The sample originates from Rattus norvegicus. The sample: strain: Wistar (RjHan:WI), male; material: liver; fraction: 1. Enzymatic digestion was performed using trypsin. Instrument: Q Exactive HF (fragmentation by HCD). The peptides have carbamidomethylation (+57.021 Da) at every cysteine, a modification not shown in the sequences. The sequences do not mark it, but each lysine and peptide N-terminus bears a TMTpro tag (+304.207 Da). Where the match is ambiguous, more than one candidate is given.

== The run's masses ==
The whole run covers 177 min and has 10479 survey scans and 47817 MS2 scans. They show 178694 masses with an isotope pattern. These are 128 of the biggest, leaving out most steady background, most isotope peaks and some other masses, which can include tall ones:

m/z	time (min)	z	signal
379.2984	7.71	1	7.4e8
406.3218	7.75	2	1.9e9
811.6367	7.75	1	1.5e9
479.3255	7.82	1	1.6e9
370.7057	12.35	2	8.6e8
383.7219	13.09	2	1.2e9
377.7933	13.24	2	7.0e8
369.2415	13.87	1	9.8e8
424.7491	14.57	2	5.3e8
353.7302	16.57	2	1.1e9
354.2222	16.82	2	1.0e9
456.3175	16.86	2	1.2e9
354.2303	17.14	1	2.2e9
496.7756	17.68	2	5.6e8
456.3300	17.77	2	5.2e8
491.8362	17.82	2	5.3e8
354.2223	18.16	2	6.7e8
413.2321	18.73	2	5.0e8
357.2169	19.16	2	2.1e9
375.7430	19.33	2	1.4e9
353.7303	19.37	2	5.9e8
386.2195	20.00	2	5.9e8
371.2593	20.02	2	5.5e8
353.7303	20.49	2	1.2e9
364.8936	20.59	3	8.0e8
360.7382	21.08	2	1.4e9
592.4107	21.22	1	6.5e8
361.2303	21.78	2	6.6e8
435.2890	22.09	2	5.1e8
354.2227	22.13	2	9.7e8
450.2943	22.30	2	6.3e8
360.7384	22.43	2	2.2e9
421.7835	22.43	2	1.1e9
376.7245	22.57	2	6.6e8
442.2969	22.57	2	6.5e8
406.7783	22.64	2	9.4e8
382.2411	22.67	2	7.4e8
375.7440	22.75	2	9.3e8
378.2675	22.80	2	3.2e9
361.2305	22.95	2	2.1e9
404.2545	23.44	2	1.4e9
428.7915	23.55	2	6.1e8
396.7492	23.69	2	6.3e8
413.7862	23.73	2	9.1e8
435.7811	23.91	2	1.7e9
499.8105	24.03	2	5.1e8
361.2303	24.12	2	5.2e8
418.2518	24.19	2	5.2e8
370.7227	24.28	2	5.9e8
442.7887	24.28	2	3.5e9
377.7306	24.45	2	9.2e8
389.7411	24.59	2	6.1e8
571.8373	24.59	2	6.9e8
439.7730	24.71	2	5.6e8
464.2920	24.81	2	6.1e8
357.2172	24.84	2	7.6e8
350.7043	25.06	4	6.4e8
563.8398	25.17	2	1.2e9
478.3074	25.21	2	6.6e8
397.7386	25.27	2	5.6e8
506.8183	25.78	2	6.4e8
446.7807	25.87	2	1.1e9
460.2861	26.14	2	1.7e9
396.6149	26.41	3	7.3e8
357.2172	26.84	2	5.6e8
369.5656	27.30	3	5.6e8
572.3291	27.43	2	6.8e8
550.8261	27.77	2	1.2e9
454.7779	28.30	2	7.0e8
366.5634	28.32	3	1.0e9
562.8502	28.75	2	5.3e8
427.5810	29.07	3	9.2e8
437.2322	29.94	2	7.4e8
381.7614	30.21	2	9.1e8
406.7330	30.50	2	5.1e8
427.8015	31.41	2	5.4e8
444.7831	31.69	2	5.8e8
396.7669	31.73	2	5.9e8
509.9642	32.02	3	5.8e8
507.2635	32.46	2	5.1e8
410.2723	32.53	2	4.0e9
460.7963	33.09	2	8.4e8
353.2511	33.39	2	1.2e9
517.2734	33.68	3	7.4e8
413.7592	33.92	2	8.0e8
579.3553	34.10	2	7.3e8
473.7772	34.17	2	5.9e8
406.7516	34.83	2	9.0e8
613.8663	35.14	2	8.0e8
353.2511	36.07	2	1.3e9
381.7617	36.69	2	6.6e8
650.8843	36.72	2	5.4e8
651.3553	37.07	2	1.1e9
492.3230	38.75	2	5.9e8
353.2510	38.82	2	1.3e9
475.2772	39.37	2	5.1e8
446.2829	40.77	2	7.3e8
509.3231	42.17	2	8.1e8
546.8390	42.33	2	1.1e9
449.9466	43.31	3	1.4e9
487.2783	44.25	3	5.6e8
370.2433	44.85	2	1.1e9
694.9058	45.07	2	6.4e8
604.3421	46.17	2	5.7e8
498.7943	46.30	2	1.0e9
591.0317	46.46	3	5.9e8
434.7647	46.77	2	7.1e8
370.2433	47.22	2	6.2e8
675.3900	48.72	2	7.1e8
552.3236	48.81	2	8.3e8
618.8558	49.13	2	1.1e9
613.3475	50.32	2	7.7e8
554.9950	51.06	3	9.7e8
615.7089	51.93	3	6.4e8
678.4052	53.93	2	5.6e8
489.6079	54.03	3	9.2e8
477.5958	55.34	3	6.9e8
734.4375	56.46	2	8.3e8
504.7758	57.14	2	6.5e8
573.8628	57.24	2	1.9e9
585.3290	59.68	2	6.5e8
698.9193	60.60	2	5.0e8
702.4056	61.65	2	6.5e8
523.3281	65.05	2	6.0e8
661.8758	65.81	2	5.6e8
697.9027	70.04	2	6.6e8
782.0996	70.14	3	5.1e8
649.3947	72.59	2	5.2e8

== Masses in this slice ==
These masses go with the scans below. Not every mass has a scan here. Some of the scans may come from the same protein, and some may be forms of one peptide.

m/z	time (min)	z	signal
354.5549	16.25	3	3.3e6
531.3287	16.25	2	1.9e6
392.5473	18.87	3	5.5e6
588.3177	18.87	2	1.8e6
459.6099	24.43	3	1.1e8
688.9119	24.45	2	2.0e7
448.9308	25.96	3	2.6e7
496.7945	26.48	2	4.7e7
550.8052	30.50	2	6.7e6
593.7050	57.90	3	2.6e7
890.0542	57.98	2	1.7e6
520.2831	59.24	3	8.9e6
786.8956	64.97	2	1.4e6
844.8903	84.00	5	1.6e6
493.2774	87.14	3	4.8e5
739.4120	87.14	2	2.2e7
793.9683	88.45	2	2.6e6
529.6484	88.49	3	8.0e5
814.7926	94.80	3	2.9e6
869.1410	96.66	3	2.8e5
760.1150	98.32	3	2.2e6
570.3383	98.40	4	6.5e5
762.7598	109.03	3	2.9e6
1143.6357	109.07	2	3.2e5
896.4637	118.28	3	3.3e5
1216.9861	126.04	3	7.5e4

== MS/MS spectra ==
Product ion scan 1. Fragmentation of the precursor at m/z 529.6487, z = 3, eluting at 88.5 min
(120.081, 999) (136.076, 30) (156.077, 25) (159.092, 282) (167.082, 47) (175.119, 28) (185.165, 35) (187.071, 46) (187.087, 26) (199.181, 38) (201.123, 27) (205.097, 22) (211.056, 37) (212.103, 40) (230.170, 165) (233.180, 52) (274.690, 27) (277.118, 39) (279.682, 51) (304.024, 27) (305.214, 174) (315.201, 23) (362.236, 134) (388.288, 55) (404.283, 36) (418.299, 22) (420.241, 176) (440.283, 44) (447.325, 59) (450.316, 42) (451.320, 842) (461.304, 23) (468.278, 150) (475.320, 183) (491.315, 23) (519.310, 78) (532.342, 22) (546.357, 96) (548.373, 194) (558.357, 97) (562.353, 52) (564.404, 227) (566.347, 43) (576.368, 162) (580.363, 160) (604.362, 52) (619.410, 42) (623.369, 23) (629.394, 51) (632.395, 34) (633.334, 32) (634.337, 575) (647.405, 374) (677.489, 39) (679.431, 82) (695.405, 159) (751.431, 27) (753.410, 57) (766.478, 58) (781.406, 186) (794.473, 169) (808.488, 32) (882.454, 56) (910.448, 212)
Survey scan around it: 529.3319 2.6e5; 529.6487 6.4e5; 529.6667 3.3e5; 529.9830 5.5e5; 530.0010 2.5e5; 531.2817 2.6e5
Suggested sequence: DVDFELIK, 99%
Peak identities:
120.081 → immonium F
451.320 → y1
634.337 → b3
564.404 → y2
910.448 → b5
781.406 → b4
420.241 → b1
305.214 → tag ion
519.310 → b2
753.410 → a4
882.454 → a5
277.118 → int(FE)
677.489 → y3
491.315 → a2

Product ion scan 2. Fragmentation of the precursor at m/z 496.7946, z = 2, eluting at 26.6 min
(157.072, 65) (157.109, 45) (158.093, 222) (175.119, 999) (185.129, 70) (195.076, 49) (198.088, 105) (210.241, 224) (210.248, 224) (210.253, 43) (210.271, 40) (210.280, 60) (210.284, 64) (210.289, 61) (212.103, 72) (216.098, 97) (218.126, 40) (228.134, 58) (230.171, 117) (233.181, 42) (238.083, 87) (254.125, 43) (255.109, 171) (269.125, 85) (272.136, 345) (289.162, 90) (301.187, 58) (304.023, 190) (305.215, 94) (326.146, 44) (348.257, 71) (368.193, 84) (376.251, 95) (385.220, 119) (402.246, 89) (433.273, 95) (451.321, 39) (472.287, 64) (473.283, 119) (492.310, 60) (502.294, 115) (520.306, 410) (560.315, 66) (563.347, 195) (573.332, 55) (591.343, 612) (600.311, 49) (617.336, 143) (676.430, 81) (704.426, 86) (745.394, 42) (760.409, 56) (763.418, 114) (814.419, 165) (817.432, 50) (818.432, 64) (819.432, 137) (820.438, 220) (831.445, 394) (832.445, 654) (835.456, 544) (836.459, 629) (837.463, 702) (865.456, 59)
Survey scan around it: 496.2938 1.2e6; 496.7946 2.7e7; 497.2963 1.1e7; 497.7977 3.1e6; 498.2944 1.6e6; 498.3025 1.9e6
Suggested sequence: AGSALNR, 99%
Peak identities:
175.119 → y1
591.343 → b4
520.306 → b3
272.136 → y2-17
158.093 → y1-17
563.347 → a4
617.336 → y6
385.220 → y3-17
473.283 → y4
502.294 → b3-18
198.088 → int(GSA-18)
216.098 → int(GSA)
376.251 → b1
433.273 → b2
305.215 → tag ion
289.162 → y2
402.246 → y3
704.426 → b5
676.430 → a5
348.257 → a1
560.315 → y5
492.310 → a3
573.332 → b4-18
600.311 → y6-17
157.109 → y1-18

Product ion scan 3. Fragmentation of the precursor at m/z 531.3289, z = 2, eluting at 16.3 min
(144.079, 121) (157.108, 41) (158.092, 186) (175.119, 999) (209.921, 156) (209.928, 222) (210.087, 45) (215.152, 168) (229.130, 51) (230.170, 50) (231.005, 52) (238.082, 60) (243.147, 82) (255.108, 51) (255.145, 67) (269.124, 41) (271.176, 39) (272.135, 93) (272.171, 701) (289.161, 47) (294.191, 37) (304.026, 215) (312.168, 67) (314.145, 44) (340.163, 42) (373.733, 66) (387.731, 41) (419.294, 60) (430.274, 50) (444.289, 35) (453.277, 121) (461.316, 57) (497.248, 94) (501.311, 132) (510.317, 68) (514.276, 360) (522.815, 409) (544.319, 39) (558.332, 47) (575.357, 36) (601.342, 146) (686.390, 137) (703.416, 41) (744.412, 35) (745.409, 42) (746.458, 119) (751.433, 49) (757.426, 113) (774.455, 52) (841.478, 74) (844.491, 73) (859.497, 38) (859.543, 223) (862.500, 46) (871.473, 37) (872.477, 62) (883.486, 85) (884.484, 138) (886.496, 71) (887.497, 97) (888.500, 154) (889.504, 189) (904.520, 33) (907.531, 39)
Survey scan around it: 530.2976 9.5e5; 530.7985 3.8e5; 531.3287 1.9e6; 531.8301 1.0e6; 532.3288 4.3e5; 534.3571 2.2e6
Suggested sequence: RGGQALR, 99%
Peak identities:
175.119 → y1
522.815 → prec-17^2
158.092 → y1-17
601.342 → y6
686.390 → b4-17
501.311 → b2-17
746.458 → a5
757.426 → b5-17
461.316 → b1
774.455 → b5
558.332 → b3-17
314.145 → int(GGQA)
157.108 → y1-18
703.416 → b4
387.731 → b5^2
271.176 → y2-17
544.319 → y5
575.357 → b3

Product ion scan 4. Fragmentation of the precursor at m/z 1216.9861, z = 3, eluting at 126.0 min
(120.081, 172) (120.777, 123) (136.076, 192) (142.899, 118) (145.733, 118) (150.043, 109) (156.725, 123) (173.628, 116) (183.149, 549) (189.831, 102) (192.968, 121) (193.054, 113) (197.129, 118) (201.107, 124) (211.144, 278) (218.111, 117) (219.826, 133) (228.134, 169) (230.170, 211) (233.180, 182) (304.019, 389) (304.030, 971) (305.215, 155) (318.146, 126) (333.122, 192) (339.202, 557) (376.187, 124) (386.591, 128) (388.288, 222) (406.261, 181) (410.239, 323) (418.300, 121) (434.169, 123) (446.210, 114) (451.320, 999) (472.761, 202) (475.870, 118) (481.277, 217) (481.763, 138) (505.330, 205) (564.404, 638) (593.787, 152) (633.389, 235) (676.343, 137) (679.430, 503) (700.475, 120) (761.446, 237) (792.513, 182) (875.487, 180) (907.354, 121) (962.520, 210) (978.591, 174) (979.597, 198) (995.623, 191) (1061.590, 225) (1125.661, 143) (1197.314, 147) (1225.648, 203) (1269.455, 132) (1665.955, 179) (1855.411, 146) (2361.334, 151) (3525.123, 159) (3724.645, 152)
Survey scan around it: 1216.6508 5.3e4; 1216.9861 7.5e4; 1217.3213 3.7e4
Suggested sequence: TVQQNSVYTCATPLQAALAEAFWIDIK at M+2, 90%; or TVQQNSVYTCATPLQ[Deamidated]AALAEAFWIDIK at M+1, 5%
A deamidated peptide is hard to tell from a heavier isotope of the unmodified one.
Peak identities, taking the likeliest candidate:
451.320 → y1
564.404 → y2
339.202 → int(PLQ)
679.430 → y3
410.239 → int(PLQA)
761.446 → b4
633.389 → b3
1061.590 → b7
481.277 → int(PLQAA)
962.520 → b6
505.330 → b2
979.597 → y5 iso1
333.122 → int(TCA)
136.076 → immonium Y
792.513 → y4
406.261 → b1
875.487 → b5
978.591 → y5
120.081 → immonium F
305.215 → tag ion
1125.661 → y6
434.169 → int(TCAT)

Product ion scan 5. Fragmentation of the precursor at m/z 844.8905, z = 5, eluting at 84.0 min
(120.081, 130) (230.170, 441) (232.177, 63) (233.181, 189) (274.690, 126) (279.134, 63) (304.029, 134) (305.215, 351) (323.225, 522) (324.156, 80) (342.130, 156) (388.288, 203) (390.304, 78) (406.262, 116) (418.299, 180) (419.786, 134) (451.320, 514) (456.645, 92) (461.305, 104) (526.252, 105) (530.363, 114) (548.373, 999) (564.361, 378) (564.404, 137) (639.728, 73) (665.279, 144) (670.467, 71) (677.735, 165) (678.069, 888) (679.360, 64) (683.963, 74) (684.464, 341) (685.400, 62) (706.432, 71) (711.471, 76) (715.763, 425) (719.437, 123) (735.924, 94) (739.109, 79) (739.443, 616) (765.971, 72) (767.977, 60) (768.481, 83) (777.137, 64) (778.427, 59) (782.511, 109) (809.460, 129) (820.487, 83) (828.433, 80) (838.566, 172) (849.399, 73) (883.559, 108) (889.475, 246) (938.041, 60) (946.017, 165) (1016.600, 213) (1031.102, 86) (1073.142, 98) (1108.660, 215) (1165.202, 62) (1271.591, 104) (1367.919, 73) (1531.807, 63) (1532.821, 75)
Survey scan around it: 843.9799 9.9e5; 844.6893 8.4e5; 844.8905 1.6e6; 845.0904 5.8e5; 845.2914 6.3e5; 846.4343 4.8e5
Suggested sequence: unassigned

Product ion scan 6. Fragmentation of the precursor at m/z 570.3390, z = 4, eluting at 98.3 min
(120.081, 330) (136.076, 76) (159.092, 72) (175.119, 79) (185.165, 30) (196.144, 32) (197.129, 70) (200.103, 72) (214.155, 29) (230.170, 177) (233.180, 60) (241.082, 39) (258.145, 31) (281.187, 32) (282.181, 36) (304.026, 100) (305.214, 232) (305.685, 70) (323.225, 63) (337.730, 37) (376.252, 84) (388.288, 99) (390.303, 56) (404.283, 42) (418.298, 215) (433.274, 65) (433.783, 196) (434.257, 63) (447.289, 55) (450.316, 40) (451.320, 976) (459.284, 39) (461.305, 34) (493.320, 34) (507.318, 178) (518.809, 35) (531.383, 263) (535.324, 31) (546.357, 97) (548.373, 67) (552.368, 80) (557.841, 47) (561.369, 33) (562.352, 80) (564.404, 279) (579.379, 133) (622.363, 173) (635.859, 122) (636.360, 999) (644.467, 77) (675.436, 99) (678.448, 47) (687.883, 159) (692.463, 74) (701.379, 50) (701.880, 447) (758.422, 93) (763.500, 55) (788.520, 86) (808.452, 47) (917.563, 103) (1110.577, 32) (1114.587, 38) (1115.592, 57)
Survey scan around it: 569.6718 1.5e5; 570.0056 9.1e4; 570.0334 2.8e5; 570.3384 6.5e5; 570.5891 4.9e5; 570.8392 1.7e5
Suggested sequence: EKFEEMIAQIK, 99%
Peak identities:
636.360 → b5^2
451.320 → y1
701.880 → b6^2
120.081 → immonium F
564.404 → y2
305.214 → tag ion
433.783 → b2^2
507.318 → b3^2
675.436 → y3-17
758.422 → b7^2
692.463 → y3
200.103 → int(AQ)
434.257 → b1
763.500 → y4

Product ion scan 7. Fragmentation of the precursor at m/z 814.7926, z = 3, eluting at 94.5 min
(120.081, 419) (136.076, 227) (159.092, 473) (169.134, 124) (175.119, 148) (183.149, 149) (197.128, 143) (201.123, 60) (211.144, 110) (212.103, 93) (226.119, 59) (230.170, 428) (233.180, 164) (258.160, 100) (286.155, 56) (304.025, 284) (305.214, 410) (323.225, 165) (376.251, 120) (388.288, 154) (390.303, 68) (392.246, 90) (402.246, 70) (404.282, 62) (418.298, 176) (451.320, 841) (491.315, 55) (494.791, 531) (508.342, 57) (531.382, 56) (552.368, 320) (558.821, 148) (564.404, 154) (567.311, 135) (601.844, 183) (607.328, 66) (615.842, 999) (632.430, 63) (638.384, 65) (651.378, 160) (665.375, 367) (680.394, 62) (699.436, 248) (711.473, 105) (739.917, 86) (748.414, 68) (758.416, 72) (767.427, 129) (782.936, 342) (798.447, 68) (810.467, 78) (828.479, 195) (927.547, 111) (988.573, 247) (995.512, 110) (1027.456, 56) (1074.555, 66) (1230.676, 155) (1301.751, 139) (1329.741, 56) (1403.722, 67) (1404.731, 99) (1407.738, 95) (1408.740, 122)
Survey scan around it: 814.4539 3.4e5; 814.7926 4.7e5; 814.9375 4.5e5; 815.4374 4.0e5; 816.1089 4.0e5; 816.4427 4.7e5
Suggested sequence: RIEGLDQNVWVEFTK, 98%
Peak identities:
615.842 → b8^2
451.320 → y1
494.791 → b6^2
159.092 → immonium W
120.081 → immonium F
305.214 → tag ion
665.375 → b9^2
552.368 → y2
699.436 → y3
988.573 → b6
828.479 → y4
1230.676 → b8
558.821 → b7^2
1301.751 → a9
927.547 → y5
258.160 → int(VW-28)
810.467 → y4-18
758.416 → b10^2
607.328 → b8-17^2
286.155 → int(VW)
1329.741 → b9

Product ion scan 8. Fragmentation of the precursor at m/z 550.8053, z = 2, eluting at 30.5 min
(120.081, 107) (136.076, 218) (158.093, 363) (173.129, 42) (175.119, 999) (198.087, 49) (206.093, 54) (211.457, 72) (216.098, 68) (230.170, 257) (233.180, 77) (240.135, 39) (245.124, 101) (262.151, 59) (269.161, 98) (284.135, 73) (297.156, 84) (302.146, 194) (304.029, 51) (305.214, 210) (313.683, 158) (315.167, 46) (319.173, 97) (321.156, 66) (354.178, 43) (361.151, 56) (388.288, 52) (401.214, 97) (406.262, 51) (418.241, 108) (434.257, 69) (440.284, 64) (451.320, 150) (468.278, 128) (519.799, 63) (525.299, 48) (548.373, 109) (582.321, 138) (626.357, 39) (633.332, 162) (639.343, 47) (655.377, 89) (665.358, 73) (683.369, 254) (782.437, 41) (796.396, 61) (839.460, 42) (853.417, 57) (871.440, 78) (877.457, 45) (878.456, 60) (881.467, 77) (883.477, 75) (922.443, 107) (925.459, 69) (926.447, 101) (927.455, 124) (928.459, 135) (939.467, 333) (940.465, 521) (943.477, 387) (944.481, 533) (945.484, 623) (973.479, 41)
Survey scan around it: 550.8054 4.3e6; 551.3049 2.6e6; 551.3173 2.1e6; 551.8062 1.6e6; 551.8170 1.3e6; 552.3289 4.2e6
Suggested sequence: YGGTVGSR, 99%
Peak identities:
175.119 → y1
158.093 → y1-17
683.369 → b4
136.076 → immonium Y
305.214 → tag ion
302.146 → y3-17
633.332 → y7
582.321 → b3
468.278 → b1
418.241 → y4
245.124 → y2-17
401.214 → y4-17
319.173 → y3
655.377 → a4
665.358 → b4-18
216.098 → int(GGT)
440.284 → a1
262.151 → y2
198.087 → int(GGT-18)
525.299 → b2
315.167 → int(GGTV)
839.460 → b6
782.437 → b5

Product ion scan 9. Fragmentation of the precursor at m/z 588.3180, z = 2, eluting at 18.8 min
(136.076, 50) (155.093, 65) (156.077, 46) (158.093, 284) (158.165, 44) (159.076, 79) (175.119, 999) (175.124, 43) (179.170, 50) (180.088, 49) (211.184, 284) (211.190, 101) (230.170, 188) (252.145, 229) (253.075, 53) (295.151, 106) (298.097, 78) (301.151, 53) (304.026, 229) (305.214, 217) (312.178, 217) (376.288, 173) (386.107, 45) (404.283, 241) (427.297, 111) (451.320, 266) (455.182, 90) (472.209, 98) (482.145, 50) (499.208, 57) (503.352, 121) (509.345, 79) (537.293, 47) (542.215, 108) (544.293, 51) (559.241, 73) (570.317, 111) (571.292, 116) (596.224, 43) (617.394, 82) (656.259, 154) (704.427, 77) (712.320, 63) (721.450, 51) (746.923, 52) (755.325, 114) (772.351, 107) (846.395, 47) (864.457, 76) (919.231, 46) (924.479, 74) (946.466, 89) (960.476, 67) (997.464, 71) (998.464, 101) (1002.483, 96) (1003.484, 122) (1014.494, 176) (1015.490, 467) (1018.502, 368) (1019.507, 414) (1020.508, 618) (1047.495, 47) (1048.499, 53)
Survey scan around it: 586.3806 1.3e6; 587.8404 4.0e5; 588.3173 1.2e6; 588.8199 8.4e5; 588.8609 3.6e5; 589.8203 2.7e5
Suggested sequence: VVNSCHR, 99%
Peak identities:
175.119 → y1
158.093 → y1-17
404.283 → b1
312.178 → y2
305.214 → tag ion
376.288 → a1
656.259 → y5-17
503.352 → b2
755.325 → y6-17
542.215 → y4-17
772.351 → y6
295.151 → y2-17
472.209 → y3
455.182 → y3-17
617.394 → b3
704.427 → b4
864.457 → b5
559.241 → y4
301.151 → int(VNS)

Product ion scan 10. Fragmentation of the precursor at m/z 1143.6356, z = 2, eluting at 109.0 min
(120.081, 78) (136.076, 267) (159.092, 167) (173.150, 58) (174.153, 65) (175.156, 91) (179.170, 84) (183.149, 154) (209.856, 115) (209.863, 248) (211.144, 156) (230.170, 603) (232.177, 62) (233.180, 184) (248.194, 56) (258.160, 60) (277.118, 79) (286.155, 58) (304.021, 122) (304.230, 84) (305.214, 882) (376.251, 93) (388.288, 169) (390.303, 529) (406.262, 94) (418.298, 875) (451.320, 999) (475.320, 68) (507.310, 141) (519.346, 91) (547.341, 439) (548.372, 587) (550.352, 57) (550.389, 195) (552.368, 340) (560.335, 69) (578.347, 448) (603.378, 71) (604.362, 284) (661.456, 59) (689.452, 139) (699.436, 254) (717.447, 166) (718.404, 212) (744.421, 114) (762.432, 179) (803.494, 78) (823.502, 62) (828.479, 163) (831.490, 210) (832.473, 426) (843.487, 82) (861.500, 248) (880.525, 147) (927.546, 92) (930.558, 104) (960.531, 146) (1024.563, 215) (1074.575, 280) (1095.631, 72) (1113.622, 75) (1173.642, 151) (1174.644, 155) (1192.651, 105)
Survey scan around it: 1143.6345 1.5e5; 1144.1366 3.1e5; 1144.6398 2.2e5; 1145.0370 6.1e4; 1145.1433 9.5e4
Against scan 7, this peptide measures about 156.10 Da lighter. Recurring here: scan 7's y1, y2, y3, y4 and y5. Shifted by that mass: that scan's b6 to 832.473 (b5 here), b8 to 1074.575 (b7 here), b9 to 1173.642 (b8 here).
Suggested sequence: IEGLDQNVWVEFTK, 99%
Peak identities:
451.320 → y1
305.214 → tag ion
418.298 → b1
390.303 → a1
547.341 → b2
832.473 → b5
552.368 → y2
604.362 → b3
1074.575 → b7
699.436 → y3
159.092 → immonium W
717.447 → b4
828.479 → y4
1174.644 → b8 iso1
1173.642 → b8
960.531 → b6
689.452 → a4
927.546 → y5
519.346 → a2
277.118 → int(EF)
120.081 → immonium F
1113.622 → y6
258.160 → int(VW-28)
286.155 → int(VW)

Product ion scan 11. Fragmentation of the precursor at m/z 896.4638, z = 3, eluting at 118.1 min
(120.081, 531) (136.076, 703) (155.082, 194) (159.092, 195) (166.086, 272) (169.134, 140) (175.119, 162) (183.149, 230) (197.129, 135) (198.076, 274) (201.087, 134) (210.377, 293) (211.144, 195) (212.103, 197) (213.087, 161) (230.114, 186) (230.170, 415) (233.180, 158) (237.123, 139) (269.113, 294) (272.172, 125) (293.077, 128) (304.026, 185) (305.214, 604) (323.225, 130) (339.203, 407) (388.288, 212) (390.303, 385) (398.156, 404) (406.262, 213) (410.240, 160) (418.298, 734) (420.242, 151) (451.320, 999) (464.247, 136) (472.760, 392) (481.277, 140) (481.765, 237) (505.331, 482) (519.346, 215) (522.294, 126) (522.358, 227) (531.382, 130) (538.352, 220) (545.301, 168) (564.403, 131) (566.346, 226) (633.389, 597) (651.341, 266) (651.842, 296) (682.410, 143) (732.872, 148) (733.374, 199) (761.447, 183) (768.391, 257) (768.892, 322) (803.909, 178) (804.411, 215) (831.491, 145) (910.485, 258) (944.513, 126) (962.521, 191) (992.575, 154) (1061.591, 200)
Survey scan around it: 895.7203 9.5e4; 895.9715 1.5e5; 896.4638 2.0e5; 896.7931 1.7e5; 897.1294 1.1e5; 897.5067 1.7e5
Suggested sequence: TVQQNSVYTCATPLQAALAEAF, 90%
Peak identities:
136.076 → immonium Y
305.214 → tag ion
633.389 → b3
120.081 → immonium F
505.331 → b2
339.203 → int(PLQ)
166.086 → y1
406.262 → b1
1061.591 → b7
962.521 → b6
761.447 → b4
410.240 → int(PLQA)
481.277 → int(PLQAA)
237.123 → y2
944.513 → b6-18

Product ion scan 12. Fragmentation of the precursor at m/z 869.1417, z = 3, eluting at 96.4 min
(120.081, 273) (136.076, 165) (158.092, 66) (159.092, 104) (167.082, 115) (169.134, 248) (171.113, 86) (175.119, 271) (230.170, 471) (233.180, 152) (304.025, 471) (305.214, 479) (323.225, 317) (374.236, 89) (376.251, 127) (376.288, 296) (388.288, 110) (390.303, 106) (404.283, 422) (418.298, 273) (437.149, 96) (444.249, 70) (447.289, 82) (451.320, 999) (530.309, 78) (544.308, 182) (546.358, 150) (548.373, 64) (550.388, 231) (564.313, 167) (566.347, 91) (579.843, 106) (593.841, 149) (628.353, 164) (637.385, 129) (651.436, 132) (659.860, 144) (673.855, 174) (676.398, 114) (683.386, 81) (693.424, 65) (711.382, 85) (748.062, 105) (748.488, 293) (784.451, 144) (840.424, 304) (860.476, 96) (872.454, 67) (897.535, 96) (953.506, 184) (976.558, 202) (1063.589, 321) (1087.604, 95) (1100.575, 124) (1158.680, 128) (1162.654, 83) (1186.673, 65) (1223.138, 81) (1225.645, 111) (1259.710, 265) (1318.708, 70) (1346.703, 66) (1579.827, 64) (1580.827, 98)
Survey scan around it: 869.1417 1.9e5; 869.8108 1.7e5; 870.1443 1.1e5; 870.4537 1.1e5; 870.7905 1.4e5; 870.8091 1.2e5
Suggested sequence: ARPEELSVCPVSGGLSNLLFR, 99%
Peak identities:
305.214 → tag ion
1063.589 → y10
120.081 → immonium F
175.119 → y1
1259.710 → y12
976.558 → y9
544.308 → b7^2
673.855 → b9^2
593.841 → b8^2
1158.680 → a8
376.251 → b1
1087.604 → b7
1162.654 → y11
444.249 → b5^2
1318.708 → a9
872.454 → b14^2
158.092 → y1-17
1346.703 → b9
1186.673 → b8
Looks chimeric with: VCFELFADK/2 at m/z 868.98, with y1 451.320, b2 564.313, y2 566.347, y3 637.385, b3 711.382, y4 784.451, b4 840.424, y5 897.535, b5 953.506, b6 1100.575

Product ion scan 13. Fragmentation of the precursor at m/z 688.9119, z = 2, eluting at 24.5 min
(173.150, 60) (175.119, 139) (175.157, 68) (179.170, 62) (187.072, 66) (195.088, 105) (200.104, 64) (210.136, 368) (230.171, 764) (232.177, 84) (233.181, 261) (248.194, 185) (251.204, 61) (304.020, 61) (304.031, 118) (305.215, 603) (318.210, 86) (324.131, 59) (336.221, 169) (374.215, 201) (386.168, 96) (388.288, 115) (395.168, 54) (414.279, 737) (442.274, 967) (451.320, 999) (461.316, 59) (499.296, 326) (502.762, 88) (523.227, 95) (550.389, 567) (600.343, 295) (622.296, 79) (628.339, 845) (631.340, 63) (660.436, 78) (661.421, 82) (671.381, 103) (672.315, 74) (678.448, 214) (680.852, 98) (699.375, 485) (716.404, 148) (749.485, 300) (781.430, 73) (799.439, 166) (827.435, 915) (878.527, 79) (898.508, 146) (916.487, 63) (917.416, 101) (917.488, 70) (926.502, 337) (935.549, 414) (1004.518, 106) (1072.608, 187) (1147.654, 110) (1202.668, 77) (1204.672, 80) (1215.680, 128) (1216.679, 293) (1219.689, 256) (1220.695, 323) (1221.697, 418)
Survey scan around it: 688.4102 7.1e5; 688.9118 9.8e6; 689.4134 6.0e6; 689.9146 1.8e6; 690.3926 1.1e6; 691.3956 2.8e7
Suggested sequence: HGEAQVK, 99%
Peak identities:
451.320 → y1
442.274 → b1
827.435 → b5
628.339 → b3
414.279 → a1
305.215 → tag ion
550.389 → y2
699.375 → b4
935.549 → y6
926.502 → b6
499.296 → b2
749.485 → y4
600.343 → a3
678.448 → y3
799.439 → a5
898.508 → a6
671.381 → a4
386.168 → int(GEAQ)
661.421 → y3-17
878.527 → y5
660.436 → y3-18
187.072 → int(GE)
200.104 → int(AQ)

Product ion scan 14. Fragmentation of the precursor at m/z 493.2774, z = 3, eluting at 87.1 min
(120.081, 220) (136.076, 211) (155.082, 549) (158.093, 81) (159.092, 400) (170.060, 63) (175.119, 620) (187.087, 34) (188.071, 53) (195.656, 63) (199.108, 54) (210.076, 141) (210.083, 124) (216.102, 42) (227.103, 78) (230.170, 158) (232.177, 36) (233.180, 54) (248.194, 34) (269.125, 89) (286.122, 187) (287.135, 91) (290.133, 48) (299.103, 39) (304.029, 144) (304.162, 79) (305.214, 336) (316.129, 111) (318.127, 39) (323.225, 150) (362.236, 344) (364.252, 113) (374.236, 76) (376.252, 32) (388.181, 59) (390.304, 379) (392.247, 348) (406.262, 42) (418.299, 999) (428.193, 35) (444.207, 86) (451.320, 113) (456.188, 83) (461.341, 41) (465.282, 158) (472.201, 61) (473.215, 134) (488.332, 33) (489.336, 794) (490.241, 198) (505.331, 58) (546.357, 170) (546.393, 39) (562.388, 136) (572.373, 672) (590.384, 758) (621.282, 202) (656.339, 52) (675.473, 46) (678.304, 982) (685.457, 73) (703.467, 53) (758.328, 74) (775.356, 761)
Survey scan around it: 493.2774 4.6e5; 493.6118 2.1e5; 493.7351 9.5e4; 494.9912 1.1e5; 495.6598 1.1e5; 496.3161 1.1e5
Suggested sequence: IATLPGMWER, 99%
Peak identities:
418.299 → b1
678.304 → y5
489.336 → b2
775.356 → y6
590.384 → b3
572.373 → b3-18
175.119 → y1
155.082 → int(PG)
159.092 → immonium W
390.304 → a1
305.214 → tag ion
621.282 → y4
490.241 → y3
286.122 → int(PGM)
562.388 → a3
473.215 → y3-17
316.129 → int(WE)
287.135 → y2-17
158.093 → y1-17
304.162 → y2
758.328 → y6-17
685.457 → b4-18
472.201 → int(PGMW)
388.181 → y6^2
703.467 → b4
290.133 → int(MW-28)
675.473 → a4
461.341 → a2
318.127 → int(MW)

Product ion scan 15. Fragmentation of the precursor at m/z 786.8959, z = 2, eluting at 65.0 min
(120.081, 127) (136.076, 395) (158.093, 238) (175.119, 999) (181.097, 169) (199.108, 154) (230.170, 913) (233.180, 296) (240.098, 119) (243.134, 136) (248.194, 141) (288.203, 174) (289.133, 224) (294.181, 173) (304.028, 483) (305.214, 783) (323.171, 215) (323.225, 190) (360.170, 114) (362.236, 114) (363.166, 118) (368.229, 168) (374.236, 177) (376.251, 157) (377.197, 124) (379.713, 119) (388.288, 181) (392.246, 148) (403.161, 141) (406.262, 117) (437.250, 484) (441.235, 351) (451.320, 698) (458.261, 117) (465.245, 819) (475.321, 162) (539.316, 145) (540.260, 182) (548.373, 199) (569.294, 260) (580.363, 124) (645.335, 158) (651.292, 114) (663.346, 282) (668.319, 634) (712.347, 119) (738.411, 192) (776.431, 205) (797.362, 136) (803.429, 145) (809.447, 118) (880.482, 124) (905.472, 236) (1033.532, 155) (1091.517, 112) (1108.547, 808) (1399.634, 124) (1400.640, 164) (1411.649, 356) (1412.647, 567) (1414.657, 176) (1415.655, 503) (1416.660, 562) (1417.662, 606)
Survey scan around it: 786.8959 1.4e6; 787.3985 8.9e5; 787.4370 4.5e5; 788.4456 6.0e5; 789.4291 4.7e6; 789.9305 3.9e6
Suggested sequence: CPTLEQYAMR, 99%
Peak identities:
175.119 → y1
465.245 → b1
1108.547 → y9
305.214 → tag ion
668.319 → y5
437.250 → a1
136.076 → immonium Y
441.235 → int(PTLE)
663.346 → b3
569.294 → int(PTLEQ)
158.093 → y1-17
905.472 → b5
289.133 → y2-17
776.431 → b4
540.260 → y4
645.335 → b3-18
1033.532 → b6
797.362 → y6
377.197 → y3
363.166 → int(QYA)
651.292 → y5-17
360.170 → y3-17
1091.517 → y9-17

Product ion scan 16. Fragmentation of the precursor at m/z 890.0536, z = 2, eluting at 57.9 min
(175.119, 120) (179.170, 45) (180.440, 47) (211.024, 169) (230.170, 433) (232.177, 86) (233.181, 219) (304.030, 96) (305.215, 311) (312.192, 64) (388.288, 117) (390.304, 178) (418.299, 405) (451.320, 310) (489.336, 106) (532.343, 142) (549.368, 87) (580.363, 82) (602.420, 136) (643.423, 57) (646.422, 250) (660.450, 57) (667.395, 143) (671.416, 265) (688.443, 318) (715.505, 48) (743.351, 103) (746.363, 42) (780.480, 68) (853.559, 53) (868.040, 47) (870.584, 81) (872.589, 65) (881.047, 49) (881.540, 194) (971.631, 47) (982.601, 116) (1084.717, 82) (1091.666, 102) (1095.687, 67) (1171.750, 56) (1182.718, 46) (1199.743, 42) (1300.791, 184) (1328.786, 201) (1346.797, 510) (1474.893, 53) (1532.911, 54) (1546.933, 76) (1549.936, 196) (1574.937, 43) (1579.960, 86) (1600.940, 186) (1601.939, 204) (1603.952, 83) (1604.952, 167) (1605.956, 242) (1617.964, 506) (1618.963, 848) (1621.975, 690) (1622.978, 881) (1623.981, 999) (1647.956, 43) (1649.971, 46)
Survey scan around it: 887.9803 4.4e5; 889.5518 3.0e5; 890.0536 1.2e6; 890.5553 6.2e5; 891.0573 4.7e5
Suggested sequence: LNRPLTLSEK, 99%
Peak identities:
418.299 → b1
688.443 → b3
305.215 → tag ion
451.320 → y1
671.416 → b3-17
1328.786 → b9
1300.791 → a9
390.304 → a1
667.395 → y3
532.343 → b2
982.601 → b6-17
1091.666 → y7
580.363 → y2
780.480 → y4
1095.687 → b7-17
312.192 → int(PLT)
660.450 → a3
1171.750 → a8
881.047 → prec-18^2
1182.718 → b8-17
1199.743 → b8

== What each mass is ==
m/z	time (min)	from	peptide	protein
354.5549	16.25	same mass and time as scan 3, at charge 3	RGGQALR	Pgam1
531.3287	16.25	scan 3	RGGQALR	Pgam1
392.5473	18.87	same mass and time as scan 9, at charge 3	VVNSCHR	Cct5
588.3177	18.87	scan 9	VVNSCHR	Cct5
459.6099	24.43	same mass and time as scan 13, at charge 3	HGEAQVK	Pgam1
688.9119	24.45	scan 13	HGEAQVK	Pgam1
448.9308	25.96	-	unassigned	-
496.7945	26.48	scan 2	AGSALNR	Aco2
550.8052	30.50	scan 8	YGGTVGSR	Ubxn1
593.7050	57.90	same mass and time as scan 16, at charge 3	LNRPLTLSEK	Aco2
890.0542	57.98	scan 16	LNRPLTLSEK	Aco2
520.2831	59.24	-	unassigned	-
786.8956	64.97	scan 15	CPTLEQYAMR	Cct5
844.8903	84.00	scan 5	unassigned	-
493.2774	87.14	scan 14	IATLPGMWER	a variant or close relative of Kyat3
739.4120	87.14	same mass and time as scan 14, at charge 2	IATLPGMWER	a variant or close relative of Kyat3
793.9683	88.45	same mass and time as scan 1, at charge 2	DVDFELIK	Cct5
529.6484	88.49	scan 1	DVDFELIK	Cct5
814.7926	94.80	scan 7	RIEGLDQNVWVEFTK	Kyat3
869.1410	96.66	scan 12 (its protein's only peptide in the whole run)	ARPEELSVCPVSGGLSNLLFR	Chkb (rests on one peptide)
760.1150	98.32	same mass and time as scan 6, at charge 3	EKFEEMIAQIK	Cct5
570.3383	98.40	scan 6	EKFEEMIAQIK	Cct5
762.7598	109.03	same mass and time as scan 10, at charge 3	IEGLDQNVWVEFTK	Kyat3
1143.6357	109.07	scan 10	IEGLDQNVWVEFTK	Kyat3
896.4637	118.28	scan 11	TVQQNSVYTCATPLQAALAEAF	a variant or close relative of Kyat3
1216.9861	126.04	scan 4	TVQQNSVYTCATPLQAALAEAFWIDIK at M+2	a variant or close relative of Kyat3

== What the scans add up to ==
- Scans 1, 6, 9 and 15: 4 peptides of T-complex protein 1 subunit epsilon (Cct5, Q68FQ0). These scans cover residues 177-183, 203-210, 283-293 and 440-449 of its 541 residues.
- Scans 2 and 16: 2 peptides of Aconitate hydratase, mitochondrial (Aco2, Q9ER34). These scans cover residues 59-68 and 768-774 of its 780 residues.
- Scans 3 and 13: 2 peptides of Phosphoglycerate mutase 1 (Pgam1, P25113). These scans cover residues 40-46 and 107-113 of its 254 residues.
- Scans 4, 7, 10, 11 and 14: 5 peptides of Kynurenine--oxoglutarate transaminase 3 (Kyat3, Q58FK9) or of its close relatives.